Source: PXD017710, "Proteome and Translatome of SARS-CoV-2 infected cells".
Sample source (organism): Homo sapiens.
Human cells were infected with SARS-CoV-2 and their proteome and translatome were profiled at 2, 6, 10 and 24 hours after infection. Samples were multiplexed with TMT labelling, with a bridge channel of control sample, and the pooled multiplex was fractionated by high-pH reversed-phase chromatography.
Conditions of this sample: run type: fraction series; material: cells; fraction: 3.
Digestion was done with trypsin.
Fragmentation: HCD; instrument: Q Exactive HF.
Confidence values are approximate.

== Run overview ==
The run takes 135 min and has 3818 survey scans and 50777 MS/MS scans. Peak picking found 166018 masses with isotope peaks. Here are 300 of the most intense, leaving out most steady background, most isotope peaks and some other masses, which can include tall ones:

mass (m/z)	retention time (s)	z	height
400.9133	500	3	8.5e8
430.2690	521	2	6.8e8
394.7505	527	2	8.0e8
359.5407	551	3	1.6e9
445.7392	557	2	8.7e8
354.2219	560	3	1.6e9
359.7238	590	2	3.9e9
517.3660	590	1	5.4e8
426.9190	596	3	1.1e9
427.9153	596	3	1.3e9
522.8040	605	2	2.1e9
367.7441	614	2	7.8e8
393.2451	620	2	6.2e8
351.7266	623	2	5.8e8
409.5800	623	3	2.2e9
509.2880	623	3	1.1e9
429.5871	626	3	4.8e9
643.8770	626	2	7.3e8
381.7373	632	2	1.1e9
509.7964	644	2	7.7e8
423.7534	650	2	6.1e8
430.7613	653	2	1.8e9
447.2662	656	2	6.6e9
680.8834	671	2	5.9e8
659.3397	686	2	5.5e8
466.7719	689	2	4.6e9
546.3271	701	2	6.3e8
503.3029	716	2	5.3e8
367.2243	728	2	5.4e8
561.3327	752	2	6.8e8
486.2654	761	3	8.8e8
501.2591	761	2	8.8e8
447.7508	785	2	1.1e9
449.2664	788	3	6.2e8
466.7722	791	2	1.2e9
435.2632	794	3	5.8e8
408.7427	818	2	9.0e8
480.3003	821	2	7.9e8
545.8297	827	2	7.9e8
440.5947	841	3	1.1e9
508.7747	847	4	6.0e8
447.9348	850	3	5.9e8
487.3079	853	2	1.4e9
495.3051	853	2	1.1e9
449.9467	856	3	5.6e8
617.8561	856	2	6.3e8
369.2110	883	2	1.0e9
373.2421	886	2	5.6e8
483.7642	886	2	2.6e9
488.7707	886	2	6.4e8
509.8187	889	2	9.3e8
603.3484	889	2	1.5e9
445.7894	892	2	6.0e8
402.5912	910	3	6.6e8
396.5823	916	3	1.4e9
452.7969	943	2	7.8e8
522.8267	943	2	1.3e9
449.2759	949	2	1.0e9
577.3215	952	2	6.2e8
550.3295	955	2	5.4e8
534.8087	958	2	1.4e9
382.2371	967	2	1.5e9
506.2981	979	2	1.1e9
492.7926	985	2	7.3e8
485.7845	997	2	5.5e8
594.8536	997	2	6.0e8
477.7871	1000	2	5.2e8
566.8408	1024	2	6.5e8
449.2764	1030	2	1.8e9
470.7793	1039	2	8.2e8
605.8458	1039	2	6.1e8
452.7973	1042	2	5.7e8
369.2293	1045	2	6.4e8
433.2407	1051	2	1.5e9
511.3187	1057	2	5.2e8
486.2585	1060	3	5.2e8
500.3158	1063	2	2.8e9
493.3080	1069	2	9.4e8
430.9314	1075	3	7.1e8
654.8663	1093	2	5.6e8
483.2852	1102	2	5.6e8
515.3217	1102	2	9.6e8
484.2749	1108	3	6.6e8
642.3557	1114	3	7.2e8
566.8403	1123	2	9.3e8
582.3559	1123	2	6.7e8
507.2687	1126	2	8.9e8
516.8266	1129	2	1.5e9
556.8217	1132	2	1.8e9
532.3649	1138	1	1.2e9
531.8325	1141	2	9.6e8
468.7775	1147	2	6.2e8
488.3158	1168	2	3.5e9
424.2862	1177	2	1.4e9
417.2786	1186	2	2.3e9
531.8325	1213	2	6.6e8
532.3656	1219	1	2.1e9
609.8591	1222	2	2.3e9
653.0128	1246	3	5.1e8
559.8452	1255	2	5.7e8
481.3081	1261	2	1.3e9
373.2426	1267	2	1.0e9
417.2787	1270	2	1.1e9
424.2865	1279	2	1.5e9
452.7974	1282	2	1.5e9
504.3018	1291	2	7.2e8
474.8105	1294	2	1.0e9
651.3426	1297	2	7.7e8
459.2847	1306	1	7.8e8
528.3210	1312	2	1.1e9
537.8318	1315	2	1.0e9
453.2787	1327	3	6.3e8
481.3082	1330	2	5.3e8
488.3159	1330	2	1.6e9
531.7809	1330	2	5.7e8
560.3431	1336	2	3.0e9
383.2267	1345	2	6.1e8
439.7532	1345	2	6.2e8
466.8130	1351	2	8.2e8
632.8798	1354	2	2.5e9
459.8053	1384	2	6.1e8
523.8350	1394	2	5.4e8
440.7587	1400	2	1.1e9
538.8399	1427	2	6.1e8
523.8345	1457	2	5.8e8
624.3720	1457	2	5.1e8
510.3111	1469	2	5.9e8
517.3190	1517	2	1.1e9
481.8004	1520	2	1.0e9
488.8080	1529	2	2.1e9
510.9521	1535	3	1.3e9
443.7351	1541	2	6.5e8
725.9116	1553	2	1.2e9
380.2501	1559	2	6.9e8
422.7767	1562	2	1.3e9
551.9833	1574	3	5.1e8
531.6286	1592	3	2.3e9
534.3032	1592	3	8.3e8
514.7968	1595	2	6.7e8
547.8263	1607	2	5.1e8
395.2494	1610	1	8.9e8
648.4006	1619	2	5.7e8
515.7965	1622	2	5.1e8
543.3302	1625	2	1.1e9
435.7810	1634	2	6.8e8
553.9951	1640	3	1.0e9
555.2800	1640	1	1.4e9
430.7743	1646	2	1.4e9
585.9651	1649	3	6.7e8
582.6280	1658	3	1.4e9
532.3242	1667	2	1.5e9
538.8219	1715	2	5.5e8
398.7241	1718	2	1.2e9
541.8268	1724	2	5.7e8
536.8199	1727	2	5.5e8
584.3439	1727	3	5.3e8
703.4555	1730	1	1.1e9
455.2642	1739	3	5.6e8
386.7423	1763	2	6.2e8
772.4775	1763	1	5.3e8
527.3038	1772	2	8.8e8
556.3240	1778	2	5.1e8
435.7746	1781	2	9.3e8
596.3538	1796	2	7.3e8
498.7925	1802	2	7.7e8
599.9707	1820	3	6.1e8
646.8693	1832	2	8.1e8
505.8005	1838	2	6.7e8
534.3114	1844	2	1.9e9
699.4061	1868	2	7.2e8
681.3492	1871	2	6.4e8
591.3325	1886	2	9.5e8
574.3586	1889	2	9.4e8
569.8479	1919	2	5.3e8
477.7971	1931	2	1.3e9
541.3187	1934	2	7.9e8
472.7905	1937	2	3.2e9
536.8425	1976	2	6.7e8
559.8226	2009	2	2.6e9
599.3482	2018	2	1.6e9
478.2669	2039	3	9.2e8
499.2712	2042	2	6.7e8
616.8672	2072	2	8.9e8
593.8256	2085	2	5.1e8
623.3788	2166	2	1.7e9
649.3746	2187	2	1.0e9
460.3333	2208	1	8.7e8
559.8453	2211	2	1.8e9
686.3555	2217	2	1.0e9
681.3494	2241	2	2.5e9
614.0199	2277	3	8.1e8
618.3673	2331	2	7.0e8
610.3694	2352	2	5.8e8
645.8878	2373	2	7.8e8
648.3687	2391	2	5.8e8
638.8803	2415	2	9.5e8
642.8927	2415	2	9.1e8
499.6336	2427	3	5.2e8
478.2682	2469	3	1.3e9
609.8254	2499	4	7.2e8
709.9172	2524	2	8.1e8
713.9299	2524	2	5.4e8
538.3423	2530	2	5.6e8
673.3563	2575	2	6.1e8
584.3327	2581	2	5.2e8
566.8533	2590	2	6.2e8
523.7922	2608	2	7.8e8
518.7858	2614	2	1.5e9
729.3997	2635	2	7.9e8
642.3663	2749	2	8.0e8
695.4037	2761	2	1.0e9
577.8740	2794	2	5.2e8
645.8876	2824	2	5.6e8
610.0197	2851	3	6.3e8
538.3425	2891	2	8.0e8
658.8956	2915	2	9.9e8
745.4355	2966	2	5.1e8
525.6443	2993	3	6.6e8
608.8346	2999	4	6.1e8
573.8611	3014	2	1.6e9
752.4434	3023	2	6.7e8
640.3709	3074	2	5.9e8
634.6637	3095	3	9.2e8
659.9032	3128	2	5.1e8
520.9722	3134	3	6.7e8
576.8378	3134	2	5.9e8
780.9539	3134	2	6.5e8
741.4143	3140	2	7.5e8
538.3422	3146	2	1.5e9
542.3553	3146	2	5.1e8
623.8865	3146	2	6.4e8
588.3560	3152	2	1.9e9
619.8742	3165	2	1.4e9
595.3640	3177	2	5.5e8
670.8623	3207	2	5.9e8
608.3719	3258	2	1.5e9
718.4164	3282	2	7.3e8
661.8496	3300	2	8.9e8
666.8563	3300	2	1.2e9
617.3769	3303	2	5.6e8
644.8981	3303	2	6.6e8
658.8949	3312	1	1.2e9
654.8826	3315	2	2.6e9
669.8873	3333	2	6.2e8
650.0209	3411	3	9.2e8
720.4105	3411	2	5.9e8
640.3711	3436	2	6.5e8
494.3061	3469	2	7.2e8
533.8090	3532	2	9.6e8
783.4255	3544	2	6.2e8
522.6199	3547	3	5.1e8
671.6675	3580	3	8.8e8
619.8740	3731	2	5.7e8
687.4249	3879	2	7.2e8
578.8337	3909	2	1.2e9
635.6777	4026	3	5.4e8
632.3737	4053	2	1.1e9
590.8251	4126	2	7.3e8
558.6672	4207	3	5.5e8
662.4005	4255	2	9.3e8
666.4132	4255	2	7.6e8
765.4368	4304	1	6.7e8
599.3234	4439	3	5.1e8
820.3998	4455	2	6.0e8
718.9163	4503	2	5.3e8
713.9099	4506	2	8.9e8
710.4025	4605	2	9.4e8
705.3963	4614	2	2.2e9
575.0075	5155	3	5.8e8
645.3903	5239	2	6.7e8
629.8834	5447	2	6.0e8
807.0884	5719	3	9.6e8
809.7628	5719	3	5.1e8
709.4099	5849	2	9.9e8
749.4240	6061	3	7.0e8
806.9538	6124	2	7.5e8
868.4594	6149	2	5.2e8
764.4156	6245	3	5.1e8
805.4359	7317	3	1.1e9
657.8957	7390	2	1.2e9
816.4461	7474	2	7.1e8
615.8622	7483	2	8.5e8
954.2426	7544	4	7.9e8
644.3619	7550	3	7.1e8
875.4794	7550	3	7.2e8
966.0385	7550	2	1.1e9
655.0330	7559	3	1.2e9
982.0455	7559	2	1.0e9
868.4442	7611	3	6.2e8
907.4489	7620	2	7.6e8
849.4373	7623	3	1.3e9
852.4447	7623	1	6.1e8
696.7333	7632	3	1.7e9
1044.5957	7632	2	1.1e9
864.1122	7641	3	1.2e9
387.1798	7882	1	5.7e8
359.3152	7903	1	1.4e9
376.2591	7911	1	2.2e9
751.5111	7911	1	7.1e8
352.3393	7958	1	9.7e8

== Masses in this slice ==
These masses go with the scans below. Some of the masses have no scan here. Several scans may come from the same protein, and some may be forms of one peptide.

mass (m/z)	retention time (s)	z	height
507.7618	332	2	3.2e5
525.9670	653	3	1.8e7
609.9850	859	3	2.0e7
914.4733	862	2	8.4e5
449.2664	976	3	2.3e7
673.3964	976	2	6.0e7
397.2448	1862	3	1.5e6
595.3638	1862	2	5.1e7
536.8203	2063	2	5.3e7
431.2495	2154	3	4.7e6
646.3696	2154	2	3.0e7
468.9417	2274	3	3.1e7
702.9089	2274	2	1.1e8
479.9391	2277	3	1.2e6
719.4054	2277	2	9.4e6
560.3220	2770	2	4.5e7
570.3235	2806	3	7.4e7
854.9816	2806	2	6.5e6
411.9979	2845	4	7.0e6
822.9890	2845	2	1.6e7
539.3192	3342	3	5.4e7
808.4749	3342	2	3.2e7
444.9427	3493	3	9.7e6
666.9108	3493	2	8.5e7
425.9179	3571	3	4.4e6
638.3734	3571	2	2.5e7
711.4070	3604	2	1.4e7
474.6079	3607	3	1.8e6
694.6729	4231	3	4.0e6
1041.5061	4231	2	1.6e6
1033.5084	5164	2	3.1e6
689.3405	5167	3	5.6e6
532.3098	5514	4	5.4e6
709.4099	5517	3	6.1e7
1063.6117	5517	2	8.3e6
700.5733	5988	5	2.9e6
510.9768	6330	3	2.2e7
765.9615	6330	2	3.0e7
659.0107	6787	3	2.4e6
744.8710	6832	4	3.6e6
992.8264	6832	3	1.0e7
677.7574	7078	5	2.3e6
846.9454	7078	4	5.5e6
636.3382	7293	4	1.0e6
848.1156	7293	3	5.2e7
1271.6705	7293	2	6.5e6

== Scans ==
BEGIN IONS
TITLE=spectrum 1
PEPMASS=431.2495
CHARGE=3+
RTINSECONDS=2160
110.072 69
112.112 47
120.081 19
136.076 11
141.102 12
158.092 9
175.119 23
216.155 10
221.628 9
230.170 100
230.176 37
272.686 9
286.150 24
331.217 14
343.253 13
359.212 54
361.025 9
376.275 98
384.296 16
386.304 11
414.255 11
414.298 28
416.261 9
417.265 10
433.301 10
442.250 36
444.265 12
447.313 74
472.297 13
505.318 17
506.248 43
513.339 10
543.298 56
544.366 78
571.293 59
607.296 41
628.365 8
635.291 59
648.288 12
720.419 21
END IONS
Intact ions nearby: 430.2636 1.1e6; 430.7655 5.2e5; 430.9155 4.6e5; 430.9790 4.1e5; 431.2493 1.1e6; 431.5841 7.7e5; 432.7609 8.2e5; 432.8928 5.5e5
Peaks accounted for: 230.170 tag ion | 272.686 y3²⁺ | 331.217 a1 | 359.212 b1 | 376.275 y1 | 442.250 b2-CH4SO | 447.313 y2 | 506.248 b2 | 544.366 y3 | 571.293 b3-CH4SO | 607.296 a3 | 635.291 b3
Possible sequences: {"(+229.16)-EM(+15.99)ELPAK(+229.16)": 0.99}

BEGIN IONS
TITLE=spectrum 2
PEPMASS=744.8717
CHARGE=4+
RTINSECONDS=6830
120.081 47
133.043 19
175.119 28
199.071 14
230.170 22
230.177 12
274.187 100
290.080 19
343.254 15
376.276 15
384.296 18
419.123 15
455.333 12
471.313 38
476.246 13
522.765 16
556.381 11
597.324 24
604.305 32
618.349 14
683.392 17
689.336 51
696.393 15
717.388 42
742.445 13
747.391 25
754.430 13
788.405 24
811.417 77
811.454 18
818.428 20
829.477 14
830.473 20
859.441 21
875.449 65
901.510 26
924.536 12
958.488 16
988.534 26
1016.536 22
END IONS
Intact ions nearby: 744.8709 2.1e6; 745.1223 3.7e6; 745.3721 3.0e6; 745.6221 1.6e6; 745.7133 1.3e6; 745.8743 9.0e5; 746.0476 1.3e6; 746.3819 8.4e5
Peaks accounted for: 133.043 imm C(cam) | 175.119 y1 | 230.170 tag ion | 274.187 y2 | 290.080 int. C(+57.02)E | 343.254 b1 | 419.123 int. C(+57.02)EE | 471.313 b2 | 476.246 y4 | 604.305 y5 | 618.349 b3 | 683.392 b4-CH4SO | 717.388 y6 | 747.391 b4 | 754.430 b5-CH4SO | 811.454 b6-CH4SO | 818.428 b5 | 830.473 y7 | 875.449 b6 | 901.510 y8 | 924.536 b7-CH4SO | 988.534 b7 | 1016.536 y9
Possible sequences: {"(+229.16)-LQM(+15.99)EAGLC(+57.02)EEQLNQADALLQSDVR": 0.99}

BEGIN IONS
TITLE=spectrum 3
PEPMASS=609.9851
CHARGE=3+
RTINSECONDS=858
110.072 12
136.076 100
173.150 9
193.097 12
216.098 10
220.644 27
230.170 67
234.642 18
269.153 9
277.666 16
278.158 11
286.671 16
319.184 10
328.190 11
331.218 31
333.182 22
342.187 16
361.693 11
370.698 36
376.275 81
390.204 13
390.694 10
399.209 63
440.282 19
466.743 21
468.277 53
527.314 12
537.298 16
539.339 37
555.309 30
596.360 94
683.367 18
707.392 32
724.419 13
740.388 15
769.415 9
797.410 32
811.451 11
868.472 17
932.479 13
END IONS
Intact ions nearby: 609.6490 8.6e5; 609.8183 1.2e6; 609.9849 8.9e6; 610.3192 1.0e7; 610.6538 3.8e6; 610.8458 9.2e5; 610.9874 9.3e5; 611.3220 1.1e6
Peaks accounted for: 110.072 imm H | 136.076 imm Y | 216.098 int. SQ | 230.170 tag ion | 234.642 b2²⁺ | 269.153 b3-H2O²⁺ | 278.158 b3²⁺ | 331.218 b1 | 333.182 b4-H2O²⁺ | 342.187 b4²⁺ | 361.693 b5-H2O²⁺ | 370.698 b5²⁺ | 376.275 y1 | 390.204 b6-H2O²⁺ | 390.694 b6-NH3²⁺ | 399.209 b6²⁺ | 440.282 a2 | 468.277 b2 | 527.314 a3 | 537.298 b3-H2O | 539.339 y2 | 555.309 b3 | 596.360 y3 | 683.367 b4 | 707.392 y4-NH3 | 724.419 y4 | 740.388 b5 | 769.415 a6 | 797.410 b6 | 811.451 y5 | 868.472 y6
Possible sequences: {"(+229.16)-THSQGGYGSQGYK(+229.16)": 0.99}

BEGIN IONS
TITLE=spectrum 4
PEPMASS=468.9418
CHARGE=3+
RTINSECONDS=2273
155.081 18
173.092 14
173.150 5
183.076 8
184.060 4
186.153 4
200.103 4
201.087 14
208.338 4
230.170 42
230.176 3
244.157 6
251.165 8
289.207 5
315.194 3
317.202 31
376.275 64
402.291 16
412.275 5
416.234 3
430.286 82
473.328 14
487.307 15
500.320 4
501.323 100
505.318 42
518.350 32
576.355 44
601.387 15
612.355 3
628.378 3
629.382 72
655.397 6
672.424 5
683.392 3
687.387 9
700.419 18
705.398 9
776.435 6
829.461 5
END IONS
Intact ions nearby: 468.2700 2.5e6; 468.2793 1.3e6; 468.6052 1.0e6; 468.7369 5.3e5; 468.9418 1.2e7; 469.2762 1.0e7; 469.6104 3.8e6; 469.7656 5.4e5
Peaks accounted for: 173.092 int. AE-CO | 183.076 int. AE-H2O | 200.103 int. AQ | 201.087 int. AE | 230.170 tag ion | 244.157 y2-H2O²⁺ | 289.207 a1 | 317.202 b1 | 376.275 y1 | 402.291 a2 | 412.275 b2-H2O | 430.286 b2 | 473.328 a3 | 487.307 y2-H2O | 501.323 b3 | 505.318 y2 | 576.355 y3 | 601.387 a4 | 612.355 b4-NH3 | 629.382 b4 | 672.424 a5 | 683.392 b5-NH3 | 687.387 y4-H2O | 700.419 b5 | 705.398 y4 | 776.435 y5 | 829.461 b6
Possible sequences: {"(+229.16)-SLAQAEAEK(+229.16)": 0.99}

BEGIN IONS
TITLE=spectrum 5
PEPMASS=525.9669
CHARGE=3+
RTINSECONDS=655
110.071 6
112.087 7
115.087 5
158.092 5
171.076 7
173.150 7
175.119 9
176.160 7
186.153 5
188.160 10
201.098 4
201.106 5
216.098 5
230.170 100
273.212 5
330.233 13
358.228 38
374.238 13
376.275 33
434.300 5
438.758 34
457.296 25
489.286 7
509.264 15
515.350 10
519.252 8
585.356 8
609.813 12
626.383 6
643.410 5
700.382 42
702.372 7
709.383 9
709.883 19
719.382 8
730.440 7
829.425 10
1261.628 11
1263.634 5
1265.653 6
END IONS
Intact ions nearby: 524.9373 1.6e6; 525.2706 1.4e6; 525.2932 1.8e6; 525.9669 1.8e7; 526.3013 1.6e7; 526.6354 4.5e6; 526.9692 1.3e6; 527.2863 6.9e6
Peaks accounted for: 112.087 imm R-NH3 | 216.098 int. SQ | 230.170 tag ion | 330.233 a1 | 358.228 b1 | 374.238 y4²⁺ | 376.275 y1 | 438.758 y5²⁺ | 457.296 b2 | 515.350 y2-NH3 | 585.356 b3 | 643.410 y3-NH3 | 700.382 b4 | 730.440 y4-NH3 | 829.425 b5
Possible sequences: {"(+229.16)-QVQDESQRK(+229.16)": 0.99}

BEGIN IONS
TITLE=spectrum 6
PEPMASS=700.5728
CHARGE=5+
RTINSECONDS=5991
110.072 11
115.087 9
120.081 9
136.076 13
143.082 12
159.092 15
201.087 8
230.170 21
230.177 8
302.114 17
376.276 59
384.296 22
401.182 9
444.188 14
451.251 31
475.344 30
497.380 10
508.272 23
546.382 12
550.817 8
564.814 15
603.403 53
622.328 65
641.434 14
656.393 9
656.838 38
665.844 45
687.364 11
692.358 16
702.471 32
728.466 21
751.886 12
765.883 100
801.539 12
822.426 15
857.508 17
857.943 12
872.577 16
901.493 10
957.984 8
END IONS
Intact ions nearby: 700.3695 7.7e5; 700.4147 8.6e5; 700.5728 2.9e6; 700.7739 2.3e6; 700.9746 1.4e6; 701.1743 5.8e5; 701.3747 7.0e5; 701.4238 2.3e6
Peaks accounted for: 110.072 imm H | 115.087 int. AA-CO | 143.082 int. AA | 201.087 int. EA | 230.170 tag ion | 376.276 y1 | 451.251 b6²⁺ | 475.344 y2 | 508.272 b8²⁺ | 546.382 y3 | 564.814 b9²⁺ | 603.403 y4 | 622.328 b10²⁺ | 656.838 b11-H2O²⁺ | 665.844 b11²⁺ | 692.358 b12-H2O²⁺ | 702.471 y5 | 765.883 b13²⁺ | 801.539 y6 | 822.426 b14²⁺ | 857.943 b15²⁺ | 872.577 y7 | 901.493 b6 | 957.984 b17²⁺
Possible sequences: {"(+229.16)-RLEASDGGLDSAELAAELGM(+15.99)EHQAVVGAVK(+229.16) via the M+1 peak": 0.98}

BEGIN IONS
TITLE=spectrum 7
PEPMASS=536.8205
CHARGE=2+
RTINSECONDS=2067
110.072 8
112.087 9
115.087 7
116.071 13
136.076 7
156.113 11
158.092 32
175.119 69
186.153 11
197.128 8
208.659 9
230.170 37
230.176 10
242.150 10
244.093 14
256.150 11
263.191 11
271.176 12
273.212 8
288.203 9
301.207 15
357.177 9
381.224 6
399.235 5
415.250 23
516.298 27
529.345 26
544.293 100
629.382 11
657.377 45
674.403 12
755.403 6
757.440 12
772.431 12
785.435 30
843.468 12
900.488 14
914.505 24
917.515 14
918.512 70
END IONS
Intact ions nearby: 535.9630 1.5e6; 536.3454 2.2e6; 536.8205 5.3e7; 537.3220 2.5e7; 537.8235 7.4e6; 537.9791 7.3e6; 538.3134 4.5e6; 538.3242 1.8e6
Peaks accounted for: 112.087 imm R-NH3 | 158.092 y1-NH3 | 175.119 y1 | 230.170 tag ion | 242.150 int. LQ | 244.093 int. NE | 271.176 y2-NH3 | 273.212 a1 | 288.203 y2 | 301.207 b1 | 357.177 int. NEL | 399.235 y3-NH3 | 415.250 b2 | 516.298 a3 | 529.345 y4 | 544.293 b3 | 629.382 a4 | 657.377 b4 | 755.403 y6-NH3 | 757.440 a5 | 772.431 y6 | 785.435 b5
Possible sequences: {"(+229.16)-ANELQLR": 0.99}

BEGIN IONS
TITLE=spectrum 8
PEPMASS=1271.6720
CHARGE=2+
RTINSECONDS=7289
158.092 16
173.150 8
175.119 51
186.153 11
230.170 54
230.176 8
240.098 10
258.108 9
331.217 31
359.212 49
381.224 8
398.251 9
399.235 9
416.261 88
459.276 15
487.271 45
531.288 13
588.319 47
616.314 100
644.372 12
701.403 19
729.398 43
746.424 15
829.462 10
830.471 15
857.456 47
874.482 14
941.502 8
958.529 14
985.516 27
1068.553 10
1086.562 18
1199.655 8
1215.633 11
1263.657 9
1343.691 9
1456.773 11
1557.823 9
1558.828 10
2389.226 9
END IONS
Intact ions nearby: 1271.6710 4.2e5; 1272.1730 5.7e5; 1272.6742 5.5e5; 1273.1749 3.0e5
Peaks accounted for: 158.092 y1-NH3 | 175.119 y1 | 230.170 tag ion | 240.098 int. QE-H2O | 258.108 int. QE | 331.217 a1 | 359.212 b1 | 398.251 y3-H2O | 399.235 y3-NH3 | 416.261 y3 | 459.276 a2 | 487.271 b2 | 531.288 y4 | 588.319 a3 | 616.314 b3 | 644.372 y5 | 701.403 a4 | 729.398 b4 | 829.462 a5 | 830.471 y7 | 857.456 b5 | 941.502 y8-NH3 | 958.529 y8 | 985.516 b6 | 1068.553 b7-H2O | 1086.562 b7 | 1199.655 b8 | 1215.633 y10 | 1343.691 y11 | 1456.773 y12 | 1557.823 y13 | 1558.828 y13 iso1
Possible sequences: {"(+229.16)-EQELQQTLQQEQSVLDQLR": 0.99}

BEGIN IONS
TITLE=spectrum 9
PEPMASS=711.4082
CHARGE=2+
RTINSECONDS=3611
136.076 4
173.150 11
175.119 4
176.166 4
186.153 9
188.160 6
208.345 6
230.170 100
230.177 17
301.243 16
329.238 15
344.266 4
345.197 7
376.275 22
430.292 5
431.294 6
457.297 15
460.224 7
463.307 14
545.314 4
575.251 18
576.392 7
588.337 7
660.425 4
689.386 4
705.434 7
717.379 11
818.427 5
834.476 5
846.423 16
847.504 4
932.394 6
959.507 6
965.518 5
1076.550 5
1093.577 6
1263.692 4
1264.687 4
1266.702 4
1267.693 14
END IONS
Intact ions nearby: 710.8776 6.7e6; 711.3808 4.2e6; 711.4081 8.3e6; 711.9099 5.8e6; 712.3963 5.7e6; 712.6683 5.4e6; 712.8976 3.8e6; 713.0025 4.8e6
Peaks accounted for: 230.170 tag ion | 301.243 a1 | 329.238 b1 | 376.275 y1 | 457.297 b2 | 463.307 y2 | 576.392 y3 | 588.337 b3 | 689.386 a4 | 705.434 y4 | 717.379 b4 | 818.427 a5 | 834.476 y5 | 846.423 b5 | 959.507 b6 | 965.518 y6 | 1076.550 y7-NH3 | 1093.577 y7
Possible sequences: {"(+229.16)-VQMEELSK(+229.16)": 0.99}

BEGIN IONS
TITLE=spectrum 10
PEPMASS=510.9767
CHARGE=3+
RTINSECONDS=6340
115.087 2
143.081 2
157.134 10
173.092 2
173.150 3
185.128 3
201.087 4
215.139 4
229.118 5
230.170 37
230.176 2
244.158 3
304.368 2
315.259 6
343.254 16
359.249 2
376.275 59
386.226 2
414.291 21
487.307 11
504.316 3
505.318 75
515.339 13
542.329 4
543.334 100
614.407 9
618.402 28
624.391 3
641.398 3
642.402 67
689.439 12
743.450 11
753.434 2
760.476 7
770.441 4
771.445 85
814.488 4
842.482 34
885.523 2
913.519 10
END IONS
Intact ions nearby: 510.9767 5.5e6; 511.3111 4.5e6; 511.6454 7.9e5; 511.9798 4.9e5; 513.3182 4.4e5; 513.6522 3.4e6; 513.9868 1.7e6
Peaks accounted for: 115.087 int. AA-CO | 143.081 int. AA | 157.134 int. AL-CO | 173.092 int. AE-CO | 185.128 int. AL | 201.087 int. AE | 229.118 int. EV | 230.170 tag ion | 244.158 y2-H2O²⁺ | 315.259 a1 | 343.254 b1 | 359.249 y1-NH3 | 376.275 y1 | 414.291 b2 | 487.307 y2-H2O | 505.318 y2 | 515.339 a3 | 543.334 b3 | 614.407 a4 | 618.402 y3 | 624.391 b4-H2O | 642.402 b4 | 689.439 y4 | 743.450 y5-NH3 | 753.434 b5-H2O | 760.476 y5 | 771.445 b5 | 814.488 a6 | 842.482 b6 | 885.523 a7 | 913.519 b7
Possible sequences: {"(+229.16)-LAEVEAALEK(+229.16)": 0.99}

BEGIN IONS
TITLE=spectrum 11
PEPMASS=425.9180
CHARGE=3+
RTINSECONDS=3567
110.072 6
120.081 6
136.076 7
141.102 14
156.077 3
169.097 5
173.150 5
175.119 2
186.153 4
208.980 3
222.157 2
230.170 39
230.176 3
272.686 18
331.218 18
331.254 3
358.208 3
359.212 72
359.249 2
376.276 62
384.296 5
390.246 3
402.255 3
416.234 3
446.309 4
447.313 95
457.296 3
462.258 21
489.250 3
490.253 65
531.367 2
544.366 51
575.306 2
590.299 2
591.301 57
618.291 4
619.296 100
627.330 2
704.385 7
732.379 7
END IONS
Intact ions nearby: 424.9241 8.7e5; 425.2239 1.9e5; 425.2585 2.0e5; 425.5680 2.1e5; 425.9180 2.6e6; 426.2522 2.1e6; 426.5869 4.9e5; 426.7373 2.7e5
Against scan 1, this peptide measures about 15.99 Da lighter. The peaks in common include that scan's b1, y1, y2, y3 and y3²⁺. Moved by the same mass: scan 1's b2 to 490.253, b3 to 619.296.
Peaks accounted for: 141.102 int. PA-CO | 169.097 int. PA | 230.170 tag ion | 272.686 y3²⁺ | 331.218 a1 | 359.212 b1 | 359.249 y1-NH3 | 376.276 y1 | 447.313 y2 | 462.258 a2 | 490.253 b2 | 544.366 y3 | 591.301 a3 | 619.296 b3 | 704.385 a4 | 732.379 b4
Possible sequences: {"(+229.16)-EMELPAK(+229.16)": 0.99}

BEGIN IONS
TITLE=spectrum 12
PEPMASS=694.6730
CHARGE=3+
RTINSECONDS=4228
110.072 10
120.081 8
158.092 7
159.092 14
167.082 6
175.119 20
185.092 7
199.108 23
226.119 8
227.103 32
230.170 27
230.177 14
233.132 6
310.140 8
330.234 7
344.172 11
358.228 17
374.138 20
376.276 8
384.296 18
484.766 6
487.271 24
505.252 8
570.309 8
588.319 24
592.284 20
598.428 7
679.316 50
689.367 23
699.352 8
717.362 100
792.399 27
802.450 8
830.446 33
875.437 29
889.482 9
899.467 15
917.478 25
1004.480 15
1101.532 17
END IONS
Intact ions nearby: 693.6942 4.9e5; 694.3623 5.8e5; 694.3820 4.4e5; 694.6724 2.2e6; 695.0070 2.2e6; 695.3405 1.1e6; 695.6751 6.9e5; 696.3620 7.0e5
Peaks accounted for: 158.092 y1-NH3 | 159.092 imm W | 167.082 int. SP-H2O | 175.119 y1 | 185.092 int. SP | 199.108 int. PE-CO | 227.103 int. PE | 230.170 tag ion | 330.234 a1 | 344.172 y2-NH3 | 358.228 b1 | 374.138 int. PEM(+15.99) | 487.271 b2 | 505.252 y4 | 570.309 b3-H2O | 588.319 b3 | 592.284 y5 | 679.316 y6 | 689.367 a4 | 699.352 b4-H2O | 717.362 b4 | 792.399 y7 | 802.450 a5 | 830.446 b5 | 875.437 y8-CH4SO | 889.482 a6 | 899.467 b6-H2O | 917.478 b6 | 1004.480 y9-CH4SO | 1101.532 y10-CH4SO
Possible sequences: {"(+229.16)-QETELSPEM(+15.99)ISSGSWR": 0.99}

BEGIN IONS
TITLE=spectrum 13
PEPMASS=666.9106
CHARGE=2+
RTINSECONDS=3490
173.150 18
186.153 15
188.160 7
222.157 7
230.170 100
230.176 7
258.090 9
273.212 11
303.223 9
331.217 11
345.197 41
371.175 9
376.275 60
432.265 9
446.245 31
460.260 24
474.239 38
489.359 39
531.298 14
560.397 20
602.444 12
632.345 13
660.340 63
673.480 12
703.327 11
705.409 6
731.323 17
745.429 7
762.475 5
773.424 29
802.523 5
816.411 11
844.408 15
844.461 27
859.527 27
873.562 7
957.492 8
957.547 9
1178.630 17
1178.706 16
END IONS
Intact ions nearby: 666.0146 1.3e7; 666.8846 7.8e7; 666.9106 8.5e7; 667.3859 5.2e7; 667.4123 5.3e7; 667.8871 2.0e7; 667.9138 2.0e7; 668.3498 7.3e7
Peaks accounted for: 230.170 tag ion | 303.223 a1 | 331.217 b1 | 376.275 y1 | 432.265 a2 | 460.260 b2 | 489.359 y2 | 531.298 b3 | 560.397 y3 | 632.345 a4 | 660.340 b4 | 673.480 y4 | 745.429 a5 | 773.424 b5 | 802.523 y5 | 844.461 b6 | 873.562 y6 | 957.547 b7
Possible sequences: {"(+229.16)-TEAEIALK(+229.16)": 0.99}
Likely co-fragmented peptide: (+229.16)-DEPC(+57.02)LLK(+229.16) (2+, m/z 666.88): 474.239 b2 | 602.444 y3 | 731.323 b4 | 762.475 y4 | 844.408 b5 | 859.527 y5 | 957.492 b6

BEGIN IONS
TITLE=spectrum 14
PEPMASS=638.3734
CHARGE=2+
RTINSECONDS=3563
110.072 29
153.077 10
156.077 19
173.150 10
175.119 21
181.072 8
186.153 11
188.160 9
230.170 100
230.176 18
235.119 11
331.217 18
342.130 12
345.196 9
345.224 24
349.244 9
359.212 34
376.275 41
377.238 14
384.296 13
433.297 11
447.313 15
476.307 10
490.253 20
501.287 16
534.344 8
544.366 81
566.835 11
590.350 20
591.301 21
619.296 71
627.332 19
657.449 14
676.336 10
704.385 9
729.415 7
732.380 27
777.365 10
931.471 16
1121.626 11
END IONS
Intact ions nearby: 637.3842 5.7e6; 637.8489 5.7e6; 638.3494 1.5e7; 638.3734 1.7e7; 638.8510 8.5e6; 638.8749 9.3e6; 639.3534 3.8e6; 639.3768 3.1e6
Same neutral mass as scan 11, in a different charge state and at about the same time. Recurring here: scan 11's b1, b2, b3, b4, y1, y2 and y3.
Peaks accounted for: 230.170 tag ion | 331.217 a1 | 359.212 b1 | 376.275 y1 | 447.313 y2 | 490.253 b2 | 544.366 y3 | 591.301 a3 | 619.296 b3 | 657.449 y4 | 704.385 a4 | 732.380 b4
Possible sequences: {"(+229.16)-EMELPAK(+229.16)": 0.99}

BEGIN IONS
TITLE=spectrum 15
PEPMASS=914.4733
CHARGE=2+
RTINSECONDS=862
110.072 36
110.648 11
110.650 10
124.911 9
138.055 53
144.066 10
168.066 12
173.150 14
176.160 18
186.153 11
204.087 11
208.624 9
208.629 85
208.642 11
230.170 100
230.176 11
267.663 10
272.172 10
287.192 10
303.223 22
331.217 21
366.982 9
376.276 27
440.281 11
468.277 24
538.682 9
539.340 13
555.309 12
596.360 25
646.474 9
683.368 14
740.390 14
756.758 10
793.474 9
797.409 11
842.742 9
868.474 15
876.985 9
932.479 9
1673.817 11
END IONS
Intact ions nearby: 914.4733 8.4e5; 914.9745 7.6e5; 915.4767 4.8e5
The same neutral mass as scan 3, at another charge and at about the same time. Shared peaks include that scan's b3, b4, b5, b6, y1, y2, y3 and y6.
Peaks accounted for: 110.072 imm H | 230.170 tag ion | 303.223 a1 | 331.217 b1 | 376.276 y1 | 440.281 a2 | 468.277 b2 | 539.340 y2 | 555.309 b3 | 596.360 y3 | 683.368 b4 | 740.390 b5 | 797.409 b6 | 868.474 y6
Possible sequences: {"(+229.16)-THSQGGYGSQGYK(+229.16)": 0.99}

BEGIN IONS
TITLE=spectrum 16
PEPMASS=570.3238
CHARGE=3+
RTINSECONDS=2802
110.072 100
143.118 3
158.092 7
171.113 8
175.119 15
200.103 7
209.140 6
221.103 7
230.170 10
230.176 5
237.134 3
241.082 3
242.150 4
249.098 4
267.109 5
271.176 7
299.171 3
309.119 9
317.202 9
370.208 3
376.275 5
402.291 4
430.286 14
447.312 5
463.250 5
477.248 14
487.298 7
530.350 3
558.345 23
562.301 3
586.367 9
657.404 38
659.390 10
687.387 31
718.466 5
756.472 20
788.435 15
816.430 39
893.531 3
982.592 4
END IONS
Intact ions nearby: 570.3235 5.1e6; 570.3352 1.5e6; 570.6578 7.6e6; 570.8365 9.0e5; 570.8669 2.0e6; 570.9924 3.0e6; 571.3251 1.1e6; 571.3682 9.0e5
Peaks accounted for: 110.072 imm H | 143.118 int. VA-CO | 158.092 y1-NH3 | 171.113 int. VA | 175.119 y1 | 200.103 int. AQ | 209.140 int. HV-CO | 230.170 tag ion | 237.134 int. HV | 242.150 int. LQ | 249.098 int. EH-H2O | 267.109 int. EH | 271.176 y2-NH3 | 299.171 int. VAQ | 317.202 b1 | 370.208 int. AVAQ | 402.291 a2 | 430.286 b2 | 477.248 b6²⁺ | 487.298 y4 | 530.350 a3 | 558.345 b3 | 562.301 b8²⁺ | 586.367 y5 | 657.404 y6 | 659.390 a4 | 687.387 b4 | 756.472 y7 | 788.435 a5 | 816.430 b5 | 893.531 y8
Possible sequences: {"(+229.16)-SLQEEHVAVAQLR": 0.99}

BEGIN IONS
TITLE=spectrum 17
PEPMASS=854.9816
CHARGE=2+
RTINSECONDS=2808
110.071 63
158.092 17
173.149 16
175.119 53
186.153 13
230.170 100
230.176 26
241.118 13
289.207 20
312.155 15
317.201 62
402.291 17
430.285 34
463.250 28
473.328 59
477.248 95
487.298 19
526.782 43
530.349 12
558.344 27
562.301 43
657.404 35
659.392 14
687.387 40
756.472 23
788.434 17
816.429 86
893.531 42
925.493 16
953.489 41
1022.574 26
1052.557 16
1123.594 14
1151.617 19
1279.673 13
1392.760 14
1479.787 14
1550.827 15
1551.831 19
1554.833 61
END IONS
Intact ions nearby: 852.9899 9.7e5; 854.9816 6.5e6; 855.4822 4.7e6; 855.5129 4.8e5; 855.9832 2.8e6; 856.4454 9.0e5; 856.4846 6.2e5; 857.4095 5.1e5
Same neutral mass as scan 16, at another charge and at about the same time. Recurring here: that scan's b5, b6²⁺, b8²⁺, y1, y4, y6, y7 and y8.
Peaks accounted for: 110.071 imm H | 158.092 y1-NH3 | 175.119 y1 | 230.170 tag ion | 289.207 a1 | 317.201 b1 | 402.291 a2 | 430.285 b2 | 477.248 b6²⁺ | 487.298 y4 | 526.782 b7²⁺ | 530.349 a3 | 558.344 b3 | 562.301 b8²⁺ | 657.404 y6 | 659.392 a4 | 687.387 b4 | 756.472 y7 | 788.434 a5 | 816.429 b5 | 893.531 y8 | 925.493 a6 | 953.489 b6 | 1022.574 y9 | 1052.557 b7 | 1123.594 b8 | 1151.617 y10 | 1279.673 y11 | 1392.760 y12
Possible sequences: {"(+229.16)-SLQEEHVAVAQLR": 0.99}

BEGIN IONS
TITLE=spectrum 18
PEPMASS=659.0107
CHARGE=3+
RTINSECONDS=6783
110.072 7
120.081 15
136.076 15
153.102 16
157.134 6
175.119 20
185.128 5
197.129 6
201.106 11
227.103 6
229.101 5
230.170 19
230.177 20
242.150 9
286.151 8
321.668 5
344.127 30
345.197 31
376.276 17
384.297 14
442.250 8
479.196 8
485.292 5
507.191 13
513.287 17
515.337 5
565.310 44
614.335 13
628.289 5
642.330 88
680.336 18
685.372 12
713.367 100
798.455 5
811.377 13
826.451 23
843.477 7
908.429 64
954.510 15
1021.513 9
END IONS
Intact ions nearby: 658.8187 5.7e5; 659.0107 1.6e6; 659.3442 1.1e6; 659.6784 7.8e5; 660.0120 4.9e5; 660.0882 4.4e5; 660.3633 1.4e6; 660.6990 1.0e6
Peaks accounted for: 136.076 imm Y | 157.134 int. AL-CO | 175.119 y1 | 185.128 int. AL | 201.106 int. PM-CO | 229.101 int. PM | 230.170 tag ion | 242.150 int. LQ | 286.151 y2-NH3 | 344.127 int. PMD | 345.197 b1 | 442.250 b2 | 485.292 a3 | 507.191 int. PMDY | 513.287 b3 | 565.310 y4 | 614.335 a4 | 642.330 b4 | 680.336 y5 | 685.372 a5 | 713.367 b5 | 798.455 a6 | 811.377 y6 | 826.451 b6 | 908.429 y7 | 954.510 b7 | 1021.513 y8
Possible sequences: {"(+229.16)-DPAEALQLPMDYVQR": 0.99}

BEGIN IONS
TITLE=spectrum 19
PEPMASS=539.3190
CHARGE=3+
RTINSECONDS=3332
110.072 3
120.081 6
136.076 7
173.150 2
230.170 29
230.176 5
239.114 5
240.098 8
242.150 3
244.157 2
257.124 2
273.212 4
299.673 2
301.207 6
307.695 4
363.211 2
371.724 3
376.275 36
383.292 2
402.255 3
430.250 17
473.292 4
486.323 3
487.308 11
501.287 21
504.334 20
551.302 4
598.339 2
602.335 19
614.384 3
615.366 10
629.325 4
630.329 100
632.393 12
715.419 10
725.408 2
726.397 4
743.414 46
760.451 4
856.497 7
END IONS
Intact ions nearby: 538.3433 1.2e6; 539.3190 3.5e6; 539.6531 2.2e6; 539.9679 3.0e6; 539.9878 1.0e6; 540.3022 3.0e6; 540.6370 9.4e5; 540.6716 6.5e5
Peaks accounted for: 230.170 tag ion | 242.150 int. LQ | 244.157 y2-NH3²⁺ | 257.124 int. QQ | 273.212 a1 | 301.207 b1 | 376.275 y1 | 402.255 a2 | 430.250 b2 | 473.292 a3 | 486.323 y2-H2O | 487.308 y2-NH3 | 501.287 b3 | 504.334 y2 | 602.335 a4 | 614.384 y3-H2O | 615.366 y3-NH3 | 630.329 b4 | 632.393 y3 | 715.419 a5 | 725.408 b5-H2O | 743.414 b5 | 760.451 y4 | 856.497 b6
Possible sequences: {"(+229.16)-AEAELLQQQK(+229.16)": 0.99}

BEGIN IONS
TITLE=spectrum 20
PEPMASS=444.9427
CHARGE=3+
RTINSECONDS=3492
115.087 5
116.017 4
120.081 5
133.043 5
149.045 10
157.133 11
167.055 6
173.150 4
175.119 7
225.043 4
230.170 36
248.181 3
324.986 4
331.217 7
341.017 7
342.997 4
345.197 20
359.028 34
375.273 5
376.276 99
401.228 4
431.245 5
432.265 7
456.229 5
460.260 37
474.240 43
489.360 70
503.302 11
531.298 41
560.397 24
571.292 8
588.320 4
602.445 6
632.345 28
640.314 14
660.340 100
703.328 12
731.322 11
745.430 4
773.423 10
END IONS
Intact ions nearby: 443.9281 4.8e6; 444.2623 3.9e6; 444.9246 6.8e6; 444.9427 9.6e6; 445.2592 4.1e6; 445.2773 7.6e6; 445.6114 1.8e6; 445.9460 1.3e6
Same neutral mass as scan 13, in a different charge state and at about the same time. The peaks in common include that scan's b1, b2, b3, b4, b5, y1, y2 and y3.
Peaks accounted for: 230.170 tag ion | 331.217 b1 | 376.276 y1 | 432.265 a2 | 460.260 b2 | 489.360 y2 | 503.302 a3 | 531.298 b3 | 560.397 y3 | 632.345 a4 | 660.340 b4 | 745.430 a5 | 773.423 b5
Possible sequences: {"(+229.16)-TEAEIALK(+229.16)": 0.99}

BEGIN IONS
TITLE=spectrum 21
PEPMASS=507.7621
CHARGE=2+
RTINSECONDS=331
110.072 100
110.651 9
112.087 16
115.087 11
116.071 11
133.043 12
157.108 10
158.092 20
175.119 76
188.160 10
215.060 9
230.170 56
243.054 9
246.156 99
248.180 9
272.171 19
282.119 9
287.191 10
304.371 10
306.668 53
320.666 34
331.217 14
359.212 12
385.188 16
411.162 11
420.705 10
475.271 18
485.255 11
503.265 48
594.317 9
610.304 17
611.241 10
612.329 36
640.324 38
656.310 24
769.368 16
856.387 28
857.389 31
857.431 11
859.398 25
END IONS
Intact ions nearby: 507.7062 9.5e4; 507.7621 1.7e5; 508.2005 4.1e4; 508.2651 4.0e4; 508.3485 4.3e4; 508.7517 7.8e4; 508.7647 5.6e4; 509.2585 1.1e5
Peaks accounted for: 110.072 imm H | 112.087 imm R-NH3 | 157.108 y1-H2O | 158.092 y1-NH3 | 175.119 y1 | 230.170 tag ion | 246.156 y2 | 282.119 int. GSH | 320.666 b4²⁺ | 331.217 a1 | 359.212 b1 | 385.188 b5²⁺ | 411.162 int. GSHE | 420.705 b6²⁺ | 475.271 a3 | 485.255 b3-H2O | 503.265 b3 | 612.329 a4 | 640.324 b4 | 656.310 y6 | 769.368 b5
Possible sequences: {"(+229.16)-EGSHEAR": 0.95}

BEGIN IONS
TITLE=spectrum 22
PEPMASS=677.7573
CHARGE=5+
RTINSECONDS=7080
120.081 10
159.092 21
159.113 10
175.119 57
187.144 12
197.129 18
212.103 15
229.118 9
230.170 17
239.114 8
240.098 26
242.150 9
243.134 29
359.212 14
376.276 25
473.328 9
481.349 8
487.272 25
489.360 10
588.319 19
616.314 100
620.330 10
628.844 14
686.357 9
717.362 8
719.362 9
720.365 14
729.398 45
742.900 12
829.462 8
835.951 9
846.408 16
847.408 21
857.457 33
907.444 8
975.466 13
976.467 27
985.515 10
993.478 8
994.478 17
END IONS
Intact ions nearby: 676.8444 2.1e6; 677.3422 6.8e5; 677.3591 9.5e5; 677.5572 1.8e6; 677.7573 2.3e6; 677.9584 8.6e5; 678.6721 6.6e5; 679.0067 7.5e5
Peaks accounted for: 175.119 y1 | 229.118 int. LD | 230.170 tag ion | 242.150 int. LQ | 243.134 int. EL | 359.212 b1 | 487.272 b2 | 588.319 a3 | 616.314 b3 | 620.330 y11-NH3²⁺ | 628.844 y11²⁺ | 686.357 y12²⁺ | 729.398 b4 | 742.900 y13²⁺ | 829.462 a5 | 835.951 y15²⁺ | 857.457 b5 | 985.515 b6
Possible sequences: {"(+229.16)-EQELQQTLQQEQSVLDQLRGEAEAARR via the M+2 peak": 0.90}

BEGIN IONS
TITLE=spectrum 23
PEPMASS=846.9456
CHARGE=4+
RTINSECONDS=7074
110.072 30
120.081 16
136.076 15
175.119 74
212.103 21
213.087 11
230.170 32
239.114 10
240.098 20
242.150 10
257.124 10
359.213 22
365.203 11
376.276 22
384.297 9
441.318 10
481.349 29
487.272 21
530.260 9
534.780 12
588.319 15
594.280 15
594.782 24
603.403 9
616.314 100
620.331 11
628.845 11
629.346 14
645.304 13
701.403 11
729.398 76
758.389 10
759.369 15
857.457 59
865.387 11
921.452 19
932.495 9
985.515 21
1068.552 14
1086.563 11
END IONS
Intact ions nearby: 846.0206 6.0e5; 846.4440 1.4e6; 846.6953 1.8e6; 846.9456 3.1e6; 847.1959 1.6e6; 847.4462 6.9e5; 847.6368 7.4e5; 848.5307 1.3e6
Peaks accounted for: 175.119 y1 | 230.170 tag ion | 242.150 int. LQ | 257.124 int. QQ | 359.213 b1 | 487.272 b2 | 588.319 a3 | 616.314 b3 | 620.331 y11-NH3²⁺ | 628.845 y11²⁺ | 629.346 y11²⁺ iso1 | 701.403 a4 | 729.398 b4 | 857.457 b5 | 985.515 b6 | 1068.552 b7-H2O | 1086.563 b7
Possible sequences: {"(+229.16)-EQELQQTLQQEQSVLDQLRGEAEAARR via the M+2 peak": 0.90}

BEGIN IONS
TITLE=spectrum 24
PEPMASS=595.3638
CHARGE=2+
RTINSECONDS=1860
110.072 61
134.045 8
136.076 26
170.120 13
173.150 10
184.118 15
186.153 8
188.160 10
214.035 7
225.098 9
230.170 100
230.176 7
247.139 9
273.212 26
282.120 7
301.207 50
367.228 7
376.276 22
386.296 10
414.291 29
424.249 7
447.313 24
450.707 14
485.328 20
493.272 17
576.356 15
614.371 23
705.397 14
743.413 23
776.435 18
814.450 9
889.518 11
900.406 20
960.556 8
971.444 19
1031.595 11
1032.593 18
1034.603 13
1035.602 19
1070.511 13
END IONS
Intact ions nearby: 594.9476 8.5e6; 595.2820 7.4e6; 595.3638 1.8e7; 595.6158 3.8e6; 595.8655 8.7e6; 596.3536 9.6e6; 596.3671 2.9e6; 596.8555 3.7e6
Peaks accounted for: 230.170 tag ion | 273.212 a1 | 301.207 b1 | 376.276 y1 | 386.296 a2 | 414.291 b2 | 447.313 y2 | 485.328 b3 | 576.356 y3 | 614.371 b4 | 705.397 y4 | 743.413 b5 | 776.435 y5 | 814.450 b6 | 889.518 y6
Possible sequences: {"(+229.16)-ALAEEAK(+229.16)": 0.99}

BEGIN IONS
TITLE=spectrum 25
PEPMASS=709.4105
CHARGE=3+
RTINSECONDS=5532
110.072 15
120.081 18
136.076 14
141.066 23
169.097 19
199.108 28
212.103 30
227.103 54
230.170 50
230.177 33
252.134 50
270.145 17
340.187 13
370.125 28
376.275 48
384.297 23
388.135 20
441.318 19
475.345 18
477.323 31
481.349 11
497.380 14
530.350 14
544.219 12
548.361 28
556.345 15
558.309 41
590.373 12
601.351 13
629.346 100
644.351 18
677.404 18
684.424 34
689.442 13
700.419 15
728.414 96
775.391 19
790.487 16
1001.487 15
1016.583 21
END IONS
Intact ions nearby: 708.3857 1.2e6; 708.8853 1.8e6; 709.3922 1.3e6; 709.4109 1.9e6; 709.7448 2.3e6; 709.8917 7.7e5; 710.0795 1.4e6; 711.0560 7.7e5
Peaks accounted for: 230.170 tag ion | 252.134 int. PAT-H2O | 270.145 int. PAT | 340.187 int. LPE | 376.275 y1 | 477.323 y2 | 530.350 y3-H2O | 548.361 y3 | 558.309 b3 | 601.351 a4 | 629.346 b4 | 677.404 y4 | 700.419 a5 | 728.414 b5 | 790.487 y5 | 1016.583 y7
Possible sequences: {"(+229.16)-EAQAVPATLPELEATK(+229.16)": 0.99}

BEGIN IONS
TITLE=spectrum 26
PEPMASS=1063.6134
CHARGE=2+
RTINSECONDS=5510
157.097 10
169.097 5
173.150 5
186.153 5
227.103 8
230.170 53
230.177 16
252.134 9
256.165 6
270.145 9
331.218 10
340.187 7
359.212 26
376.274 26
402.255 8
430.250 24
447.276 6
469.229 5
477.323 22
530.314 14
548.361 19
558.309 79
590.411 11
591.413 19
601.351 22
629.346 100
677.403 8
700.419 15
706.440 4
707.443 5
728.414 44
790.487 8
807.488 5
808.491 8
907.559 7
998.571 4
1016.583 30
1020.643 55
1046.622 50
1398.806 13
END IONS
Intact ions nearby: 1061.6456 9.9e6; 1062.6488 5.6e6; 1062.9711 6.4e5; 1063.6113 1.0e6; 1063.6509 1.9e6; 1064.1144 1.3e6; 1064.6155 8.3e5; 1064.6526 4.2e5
The same neutral mass as scan 25, at another charge and at about the same time. The peaks in common include that scan's b4, b5, y1, y2, y3, y4, y5 and y7.
Peaks accounted for: 169.097 int. PA | 227.103 int. PE | 230.170 tag ion | 252.134 int. PAT-H2O | 270.145 int. PAT | 331.218 a1 | 340.187 int. LPE | 359.212 b1 | 376.274 y1 | 402.255 a2 | 430.250 b2 | 469.229 int. PELE | 477.323 y2 | 530.314 a3 | 548.361 y3 | 558.309 b3 | 601.351 a4 | 629.346 b4 | 677.403 y4 | 700.419 a5 | 728.414 b5 | 790.487 y5 | 998.571 y7-H2O | 1016.583 y7 | 1398.806 y11
Possible sequences: {"(+229.16)-EAQAVPATLPELEATK(+229.16)": 0.99}

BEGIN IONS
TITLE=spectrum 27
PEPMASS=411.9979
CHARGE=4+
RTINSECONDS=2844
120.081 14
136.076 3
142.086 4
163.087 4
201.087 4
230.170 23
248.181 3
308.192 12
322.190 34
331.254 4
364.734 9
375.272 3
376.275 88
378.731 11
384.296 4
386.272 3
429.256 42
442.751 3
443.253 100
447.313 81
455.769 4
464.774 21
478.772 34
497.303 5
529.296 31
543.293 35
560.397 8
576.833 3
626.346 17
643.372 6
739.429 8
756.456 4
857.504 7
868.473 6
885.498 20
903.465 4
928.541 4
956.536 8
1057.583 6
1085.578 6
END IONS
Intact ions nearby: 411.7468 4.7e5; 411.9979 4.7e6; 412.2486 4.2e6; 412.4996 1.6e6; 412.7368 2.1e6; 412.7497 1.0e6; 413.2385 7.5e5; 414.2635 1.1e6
Peaks accounted for: 201.087 int. EA | 230.170 tag ion | 322.190 b3²⁺ | 376.275 y1 | 378.731 b4²⁺ | 386.272 b1 | 443.253 b5²⁺ | 447.313 y2 | 478.772 b6²⁺ | 497.303 b2-NH3 | 543.293 b7²⁺ | 560.397 y3 | 626.346 b3-NH3 | 643.372 b3 | 739.429 b4-NH3 | 756.456 b4 | 857.504 a5 | 868.473 b5-NH3 | 885.498 b5 | 928.541 a6 | 956.536 b6 | 1057.583 a7 | 1085.578 b7
Possible sequences: {"(+229.16)-RQELEAELAK(+229.16)": 0.99}

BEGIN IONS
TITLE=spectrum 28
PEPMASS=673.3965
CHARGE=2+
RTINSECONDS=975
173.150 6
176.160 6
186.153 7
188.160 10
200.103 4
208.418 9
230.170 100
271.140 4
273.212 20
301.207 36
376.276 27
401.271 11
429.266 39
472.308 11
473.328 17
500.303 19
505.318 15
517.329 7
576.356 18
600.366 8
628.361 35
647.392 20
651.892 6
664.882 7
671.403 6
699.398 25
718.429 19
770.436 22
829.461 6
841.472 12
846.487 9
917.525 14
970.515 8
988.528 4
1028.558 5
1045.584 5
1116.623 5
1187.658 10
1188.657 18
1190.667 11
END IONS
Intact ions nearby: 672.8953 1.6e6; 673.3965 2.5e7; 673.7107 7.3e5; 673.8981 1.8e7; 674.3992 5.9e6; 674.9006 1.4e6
Peaks accounted for: 200.103 int. QA | 230.170 tag ion | 271.140 int. AQA | 273.212 a1 | 301.207 b1 | 376.276 y1 | 401.271 a2 | 429.266 b2 | 472.308 a3 | 500.303 b3 | 505.318 y2 | 576.356 y3 | 600.366 a4 | 628.361 b4 | 647.392 y4 | 664.882 precursor-NH3²⁺ | 671.403 a5 | 699.398 b5 | 718.429 y5 | 770.436 b6 | 829.461 y6-NH3 | 841.472 b7 | 846.487 y6 | 917.525 y7 | 970.515 b8 | 1028.558 y8-NH3 | 1045.584 y8
Possible sequences: {"(+229.16)-AQAQAAAEK(+229.16)": 0.99}

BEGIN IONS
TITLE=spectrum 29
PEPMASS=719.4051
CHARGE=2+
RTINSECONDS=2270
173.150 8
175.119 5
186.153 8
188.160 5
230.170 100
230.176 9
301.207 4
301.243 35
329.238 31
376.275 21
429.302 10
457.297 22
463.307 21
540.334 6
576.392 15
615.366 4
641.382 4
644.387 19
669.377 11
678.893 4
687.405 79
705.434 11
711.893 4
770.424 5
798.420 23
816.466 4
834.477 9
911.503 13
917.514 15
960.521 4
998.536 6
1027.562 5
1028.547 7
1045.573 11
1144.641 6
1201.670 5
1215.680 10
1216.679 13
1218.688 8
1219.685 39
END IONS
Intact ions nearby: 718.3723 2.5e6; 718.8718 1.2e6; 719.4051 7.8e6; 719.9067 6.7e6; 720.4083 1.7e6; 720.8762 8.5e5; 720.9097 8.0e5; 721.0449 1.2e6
Compared with scan 9, this peptide measures about 15.99 Da heavier. Recurring here: scan 9's b1, b2, y1, y2, y3, y4 and y5.
Peaks accounted for: 230.170 tag ion | 301.243 a1 | 329.238 b1 | 376.275 y1 | 429.302 a2 | 457.297 b2 | 463.307 y2 | 540.334 b3-CH4SO | 576.392 y3 | 669.377 b4-CH4SO | 687.405 precursor-CH4SO²⁺ | 705.434 y4 | 798.420 b5-CH4SO | 816.466 y5-H2O | 834.477 y5 | 911.503 b6-CH4SO | 917.514 y6-CH4SO | 998.536 b7-CH4SO | 1045.573 y7-CH4SO
Possible sequences: {"(+229.16)-VQM(+15.99)EELSK(+229.16)": 0.99}

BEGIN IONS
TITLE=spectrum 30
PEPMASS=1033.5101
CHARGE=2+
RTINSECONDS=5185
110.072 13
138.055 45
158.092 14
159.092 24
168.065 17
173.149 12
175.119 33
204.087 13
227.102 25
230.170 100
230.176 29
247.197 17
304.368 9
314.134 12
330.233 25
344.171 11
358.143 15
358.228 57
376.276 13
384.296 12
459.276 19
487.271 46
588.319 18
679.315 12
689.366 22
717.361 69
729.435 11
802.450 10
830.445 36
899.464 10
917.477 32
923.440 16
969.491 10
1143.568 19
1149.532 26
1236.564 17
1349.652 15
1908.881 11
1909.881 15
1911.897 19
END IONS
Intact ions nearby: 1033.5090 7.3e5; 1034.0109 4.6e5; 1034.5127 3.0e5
Compared with scan 12, the neutral mass is about 15.99 Da lighter. Shared peaks include that scan's b1, b2, b3, b4, b5, b6, y1 and y6.
Peaks accounted for: 158.092 y1-NH3 | 159.092 imm W | 175.119 y1 | 227.102 int. PE | 230.170 tag ion | 314.134 int. SPE | 330.233 a1 | 344.171 y2-NH3 | 358.143 int. PEM | 358.228 b1 | 459.276 a2 | 487.271 b2 | 588.319 b3 | 679.315 y6 | 689.366 a4 | 717.361 b4 | 802.450 a5 | 830.445 b5 | 899.464 b6-H2O | 917.477 b6 | 923.440 y8 | 1143.568 b8 | 1149.532 y10 | 1236.564 y11 | 1349.652 y12
Possible sequences: {"(+229.16)-QETELSPEMISSGSWR": 0.99}

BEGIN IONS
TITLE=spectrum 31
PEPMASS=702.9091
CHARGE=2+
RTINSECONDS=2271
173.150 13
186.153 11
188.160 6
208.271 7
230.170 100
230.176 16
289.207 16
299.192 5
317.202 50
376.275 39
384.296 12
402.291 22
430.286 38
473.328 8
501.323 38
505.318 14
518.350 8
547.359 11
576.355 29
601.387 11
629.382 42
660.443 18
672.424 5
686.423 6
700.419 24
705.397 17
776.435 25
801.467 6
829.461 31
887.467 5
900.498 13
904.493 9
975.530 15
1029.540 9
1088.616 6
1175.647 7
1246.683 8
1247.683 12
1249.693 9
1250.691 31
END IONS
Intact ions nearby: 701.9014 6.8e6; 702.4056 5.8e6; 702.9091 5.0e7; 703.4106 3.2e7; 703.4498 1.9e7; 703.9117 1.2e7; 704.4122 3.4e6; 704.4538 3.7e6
Same neutral mass as scan 4, in a different charge state and at about the same time. Recurring here: that scan's b4, b5, b6, y1, y2, y3, y4 and y5.
Peaks accounted for: 230.170 tag ion | 289.207 a1 | 317.202 b1 | 376.275 y1 | 402.291 a2 | 430.286 b2 | 473.328 a3 | 501.323 b3 | 505.318 y2 | 576.355 y3 | 601.387 a4 | 629.382 b4 | 672.424 a5 | 700.419 b5 | 705.397 y4 | 776.435 y5 | 801.467 a6 | 829.461 b6 | 887.467 y6-NH3 | 900.498 b7 | 904.493 y6 | 975.530 y7 | 1029.540 b8 | 1088.616 y8
Possible sequences: {"(+229.16)-SLAQAEAEK(+229.16)": 0.99}

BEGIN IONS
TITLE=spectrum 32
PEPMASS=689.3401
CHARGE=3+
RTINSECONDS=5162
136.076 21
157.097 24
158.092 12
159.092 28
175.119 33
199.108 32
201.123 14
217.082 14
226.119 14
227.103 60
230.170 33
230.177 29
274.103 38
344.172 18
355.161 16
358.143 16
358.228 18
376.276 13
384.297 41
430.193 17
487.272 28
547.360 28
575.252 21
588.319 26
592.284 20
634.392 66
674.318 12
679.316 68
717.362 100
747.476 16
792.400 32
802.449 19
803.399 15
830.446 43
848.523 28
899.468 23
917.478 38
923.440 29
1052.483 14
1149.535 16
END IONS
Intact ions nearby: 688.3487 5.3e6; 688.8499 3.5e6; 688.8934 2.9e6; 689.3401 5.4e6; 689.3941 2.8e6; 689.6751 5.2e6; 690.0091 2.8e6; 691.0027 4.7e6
The same neutral mass as scan 30, in a different charge state and at about the same time. Shared peaks include that scan's b3, b4, b5, b6, y1, y6, y8 and y10.
Peaks accounted for: 158.092 y1-NH3 | 159.092 imm W | 175.119 y1 | 199.108 int. PE-CO | 201.123 int. LS | 227.103 int. PE | 230.170 tag ion | 344.172 y2-NH3 | 358.143 int. PEM | 358.228 b1 | 487.272 b2 | 575.252 y5-NH3 | 588.319 b3 | 592.284 y5 | 679.316 y6 | 717.362 b4 | 792.400 y7 | 802.449 a5 | 830.446 b5 | 899.468 b6-H2O | 917.478 b6 | 923.440 y8 | 1052.483 y9 | 1149.535 y10
Possible sequences: {"(+229.16)-QETELSPEMISSGSWR": 0.99}

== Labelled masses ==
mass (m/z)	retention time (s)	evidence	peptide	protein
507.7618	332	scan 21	(+229.16)-EGSHEAR	FARSA
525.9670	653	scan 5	(+229.16)-QVQDESQRK(+229.16)	PLEC
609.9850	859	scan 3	(+229.16)-THSQGGYGSQGYK(+229.16)	FARSA
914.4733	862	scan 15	(+229.16)-THSQGGYGSQGYK(+229.16)	FARSA
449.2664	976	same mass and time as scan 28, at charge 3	(+229.16)-AQAQAAAEK(+229.16)	PLEC
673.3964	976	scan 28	(+229.16)-AQAQAAAEK(+229.16)	PLEC
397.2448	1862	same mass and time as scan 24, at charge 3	(+229.16)-ALAEEAK(+229.16)	PLEC
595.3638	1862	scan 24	(+229.16)-ALAEEAK(+229.16)	PLEC
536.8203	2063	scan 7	(+229.16)-ANELQLR	PLEC
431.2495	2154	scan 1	(+229.16)-EM(+15.99)ELPAK(+229.16)	PLEC
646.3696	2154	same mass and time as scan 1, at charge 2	(+229.16)-EM(+15.99)ELPAK(+229.16)	PLEC
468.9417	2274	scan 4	(+229.16)-SLAQAEAEK(+229.16)	PLEC
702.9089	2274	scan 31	(+229.16)-SLAQAEAEK(+229.16)	PLEC
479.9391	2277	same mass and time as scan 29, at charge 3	(+229.16)-VQM(+15.99)EELSK(+229.16)	PLEC
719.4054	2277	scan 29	(+229.16)-VQM(+15.99)EELSK(+229.16)	PLEC
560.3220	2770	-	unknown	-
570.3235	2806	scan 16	(+229.16)-SLQEEHVAVAQLR	PLEC
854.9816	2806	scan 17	(+229.16)-SLQEEHVAVAQLR	PLEC
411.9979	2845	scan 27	(+229.16)-RQELEAELAK(+229.16)	PLEC
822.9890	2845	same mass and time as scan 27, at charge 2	(+229.16)-RQELEAELAK(+229.16)	PLEC
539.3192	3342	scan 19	(+229.16)-AEAELLQQQK(+229.16)	PLEC
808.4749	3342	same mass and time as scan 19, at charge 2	(+229.16)-AEAELLQQQK(+229.16)	PLEC
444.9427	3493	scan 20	(+229.16)-TEAEIALK(+229.16)	PLEC
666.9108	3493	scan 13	(+229.16)-TEAEIALK(+229.16)	PLEC
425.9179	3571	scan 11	(+229.16)-EMELPAK(+229.16)	PLEC
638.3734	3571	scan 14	(+229.16)-EMELPAK(+229.16)	PLEC
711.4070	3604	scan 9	(+229.16)-VQMEELSK(+229.16)	PLEC
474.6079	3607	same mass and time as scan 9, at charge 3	(+229.16)-VQMEELSK(+229.16)	PLEC
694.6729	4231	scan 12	(+229.16)-QETELSPEM(+15.99)ISSGSWR	FARSA
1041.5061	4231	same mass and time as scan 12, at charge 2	(+229.16)-QETELSPEM(+15.99)ISSGSWR	FARSA
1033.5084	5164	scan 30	(+229.16)-QETELSPEMISSGSWR	FARSA
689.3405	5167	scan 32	(+229.16)-QETELSPEMISSGSWR	FARSA
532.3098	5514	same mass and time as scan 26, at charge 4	(+229.16)-EAQAVPATLPELEATK(+229.16)	PLEC
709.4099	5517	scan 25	(+229.16)-EAQAVPATLPELEATK(+229.16)	PLEC
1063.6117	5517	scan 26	(+229.16)-EAQAVPATLPELEATK(+229.16)	PLEC
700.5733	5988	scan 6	(+229.16)-RLEASDGGLDSAELAAELGM(+15.99)EHQAVVGAVK(+229.16) via the M+1 peak	FARSA
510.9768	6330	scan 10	(+229.16)-LAEVEAALEK(+229.16)	PLEC
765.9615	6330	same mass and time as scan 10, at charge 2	(+229.16)-LAEVEAALEK(+229.16)	PLEC
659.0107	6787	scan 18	(+229.16)-DPAEALQLPMDYVQR	FARSA
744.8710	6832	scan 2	(+229.16)-LQM(+15.99)EAGLC(+57.02)EEQLNQADALLQSDVR	PLEC
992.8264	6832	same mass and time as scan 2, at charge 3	(+229.16)-LQM(+15.99)EAGLC(+57.02)EEQLNQADALLQSDVR	PLEC
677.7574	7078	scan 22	(+229.16)-EQELQQTLQQEQSVLDQLRGEAEAARR via the M+2 peak	PLEC
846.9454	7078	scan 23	(+229.16)-EQELQQTLQQEQSVLDQLRGEAEAARR via the M+2 peak	PLEC
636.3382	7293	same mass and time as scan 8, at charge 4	(+229.16)-EQELQQTLQQEQSVLDQLR	PLEC
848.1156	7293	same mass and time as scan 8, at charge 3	(+229.16)-EQELQQTLQQEQSVLDQLR	PLEC
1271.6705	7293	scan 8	(+229.16)-EQELQQTLQQEQSVLDQLR	PLEC

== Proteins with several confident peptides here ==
- Scans 1, 2, 4, 5, 7, 8, 9, 10, 11, 13, 14, 16, 17, 19, 20, 22, 23, 24, 25, 26, 27, 28, 29 and 31: 16 peptides of Plectin (PLEC, Q15149). These scans cover residues 411-417, 463-469, 538-561, 1251-1266, 1499-1508, 1639-1647, 1732-1744, 1793-1801, 1887-1896, 1945-1951, 1987-1994, 2199-2225, 2266-2274, 2372-2379 and 2464-2473 of its 4684 residues.
- Scans 3, 6, 12, 15, 18, 21, 30 and 32: 5 peptides of Phenylalanine--tRNA ligase alpha subunit (FARSA, Q9Y285). These scans cover residues 13-42, 73-79, 188-203, 281-295 and 299-311 of its 508 residues.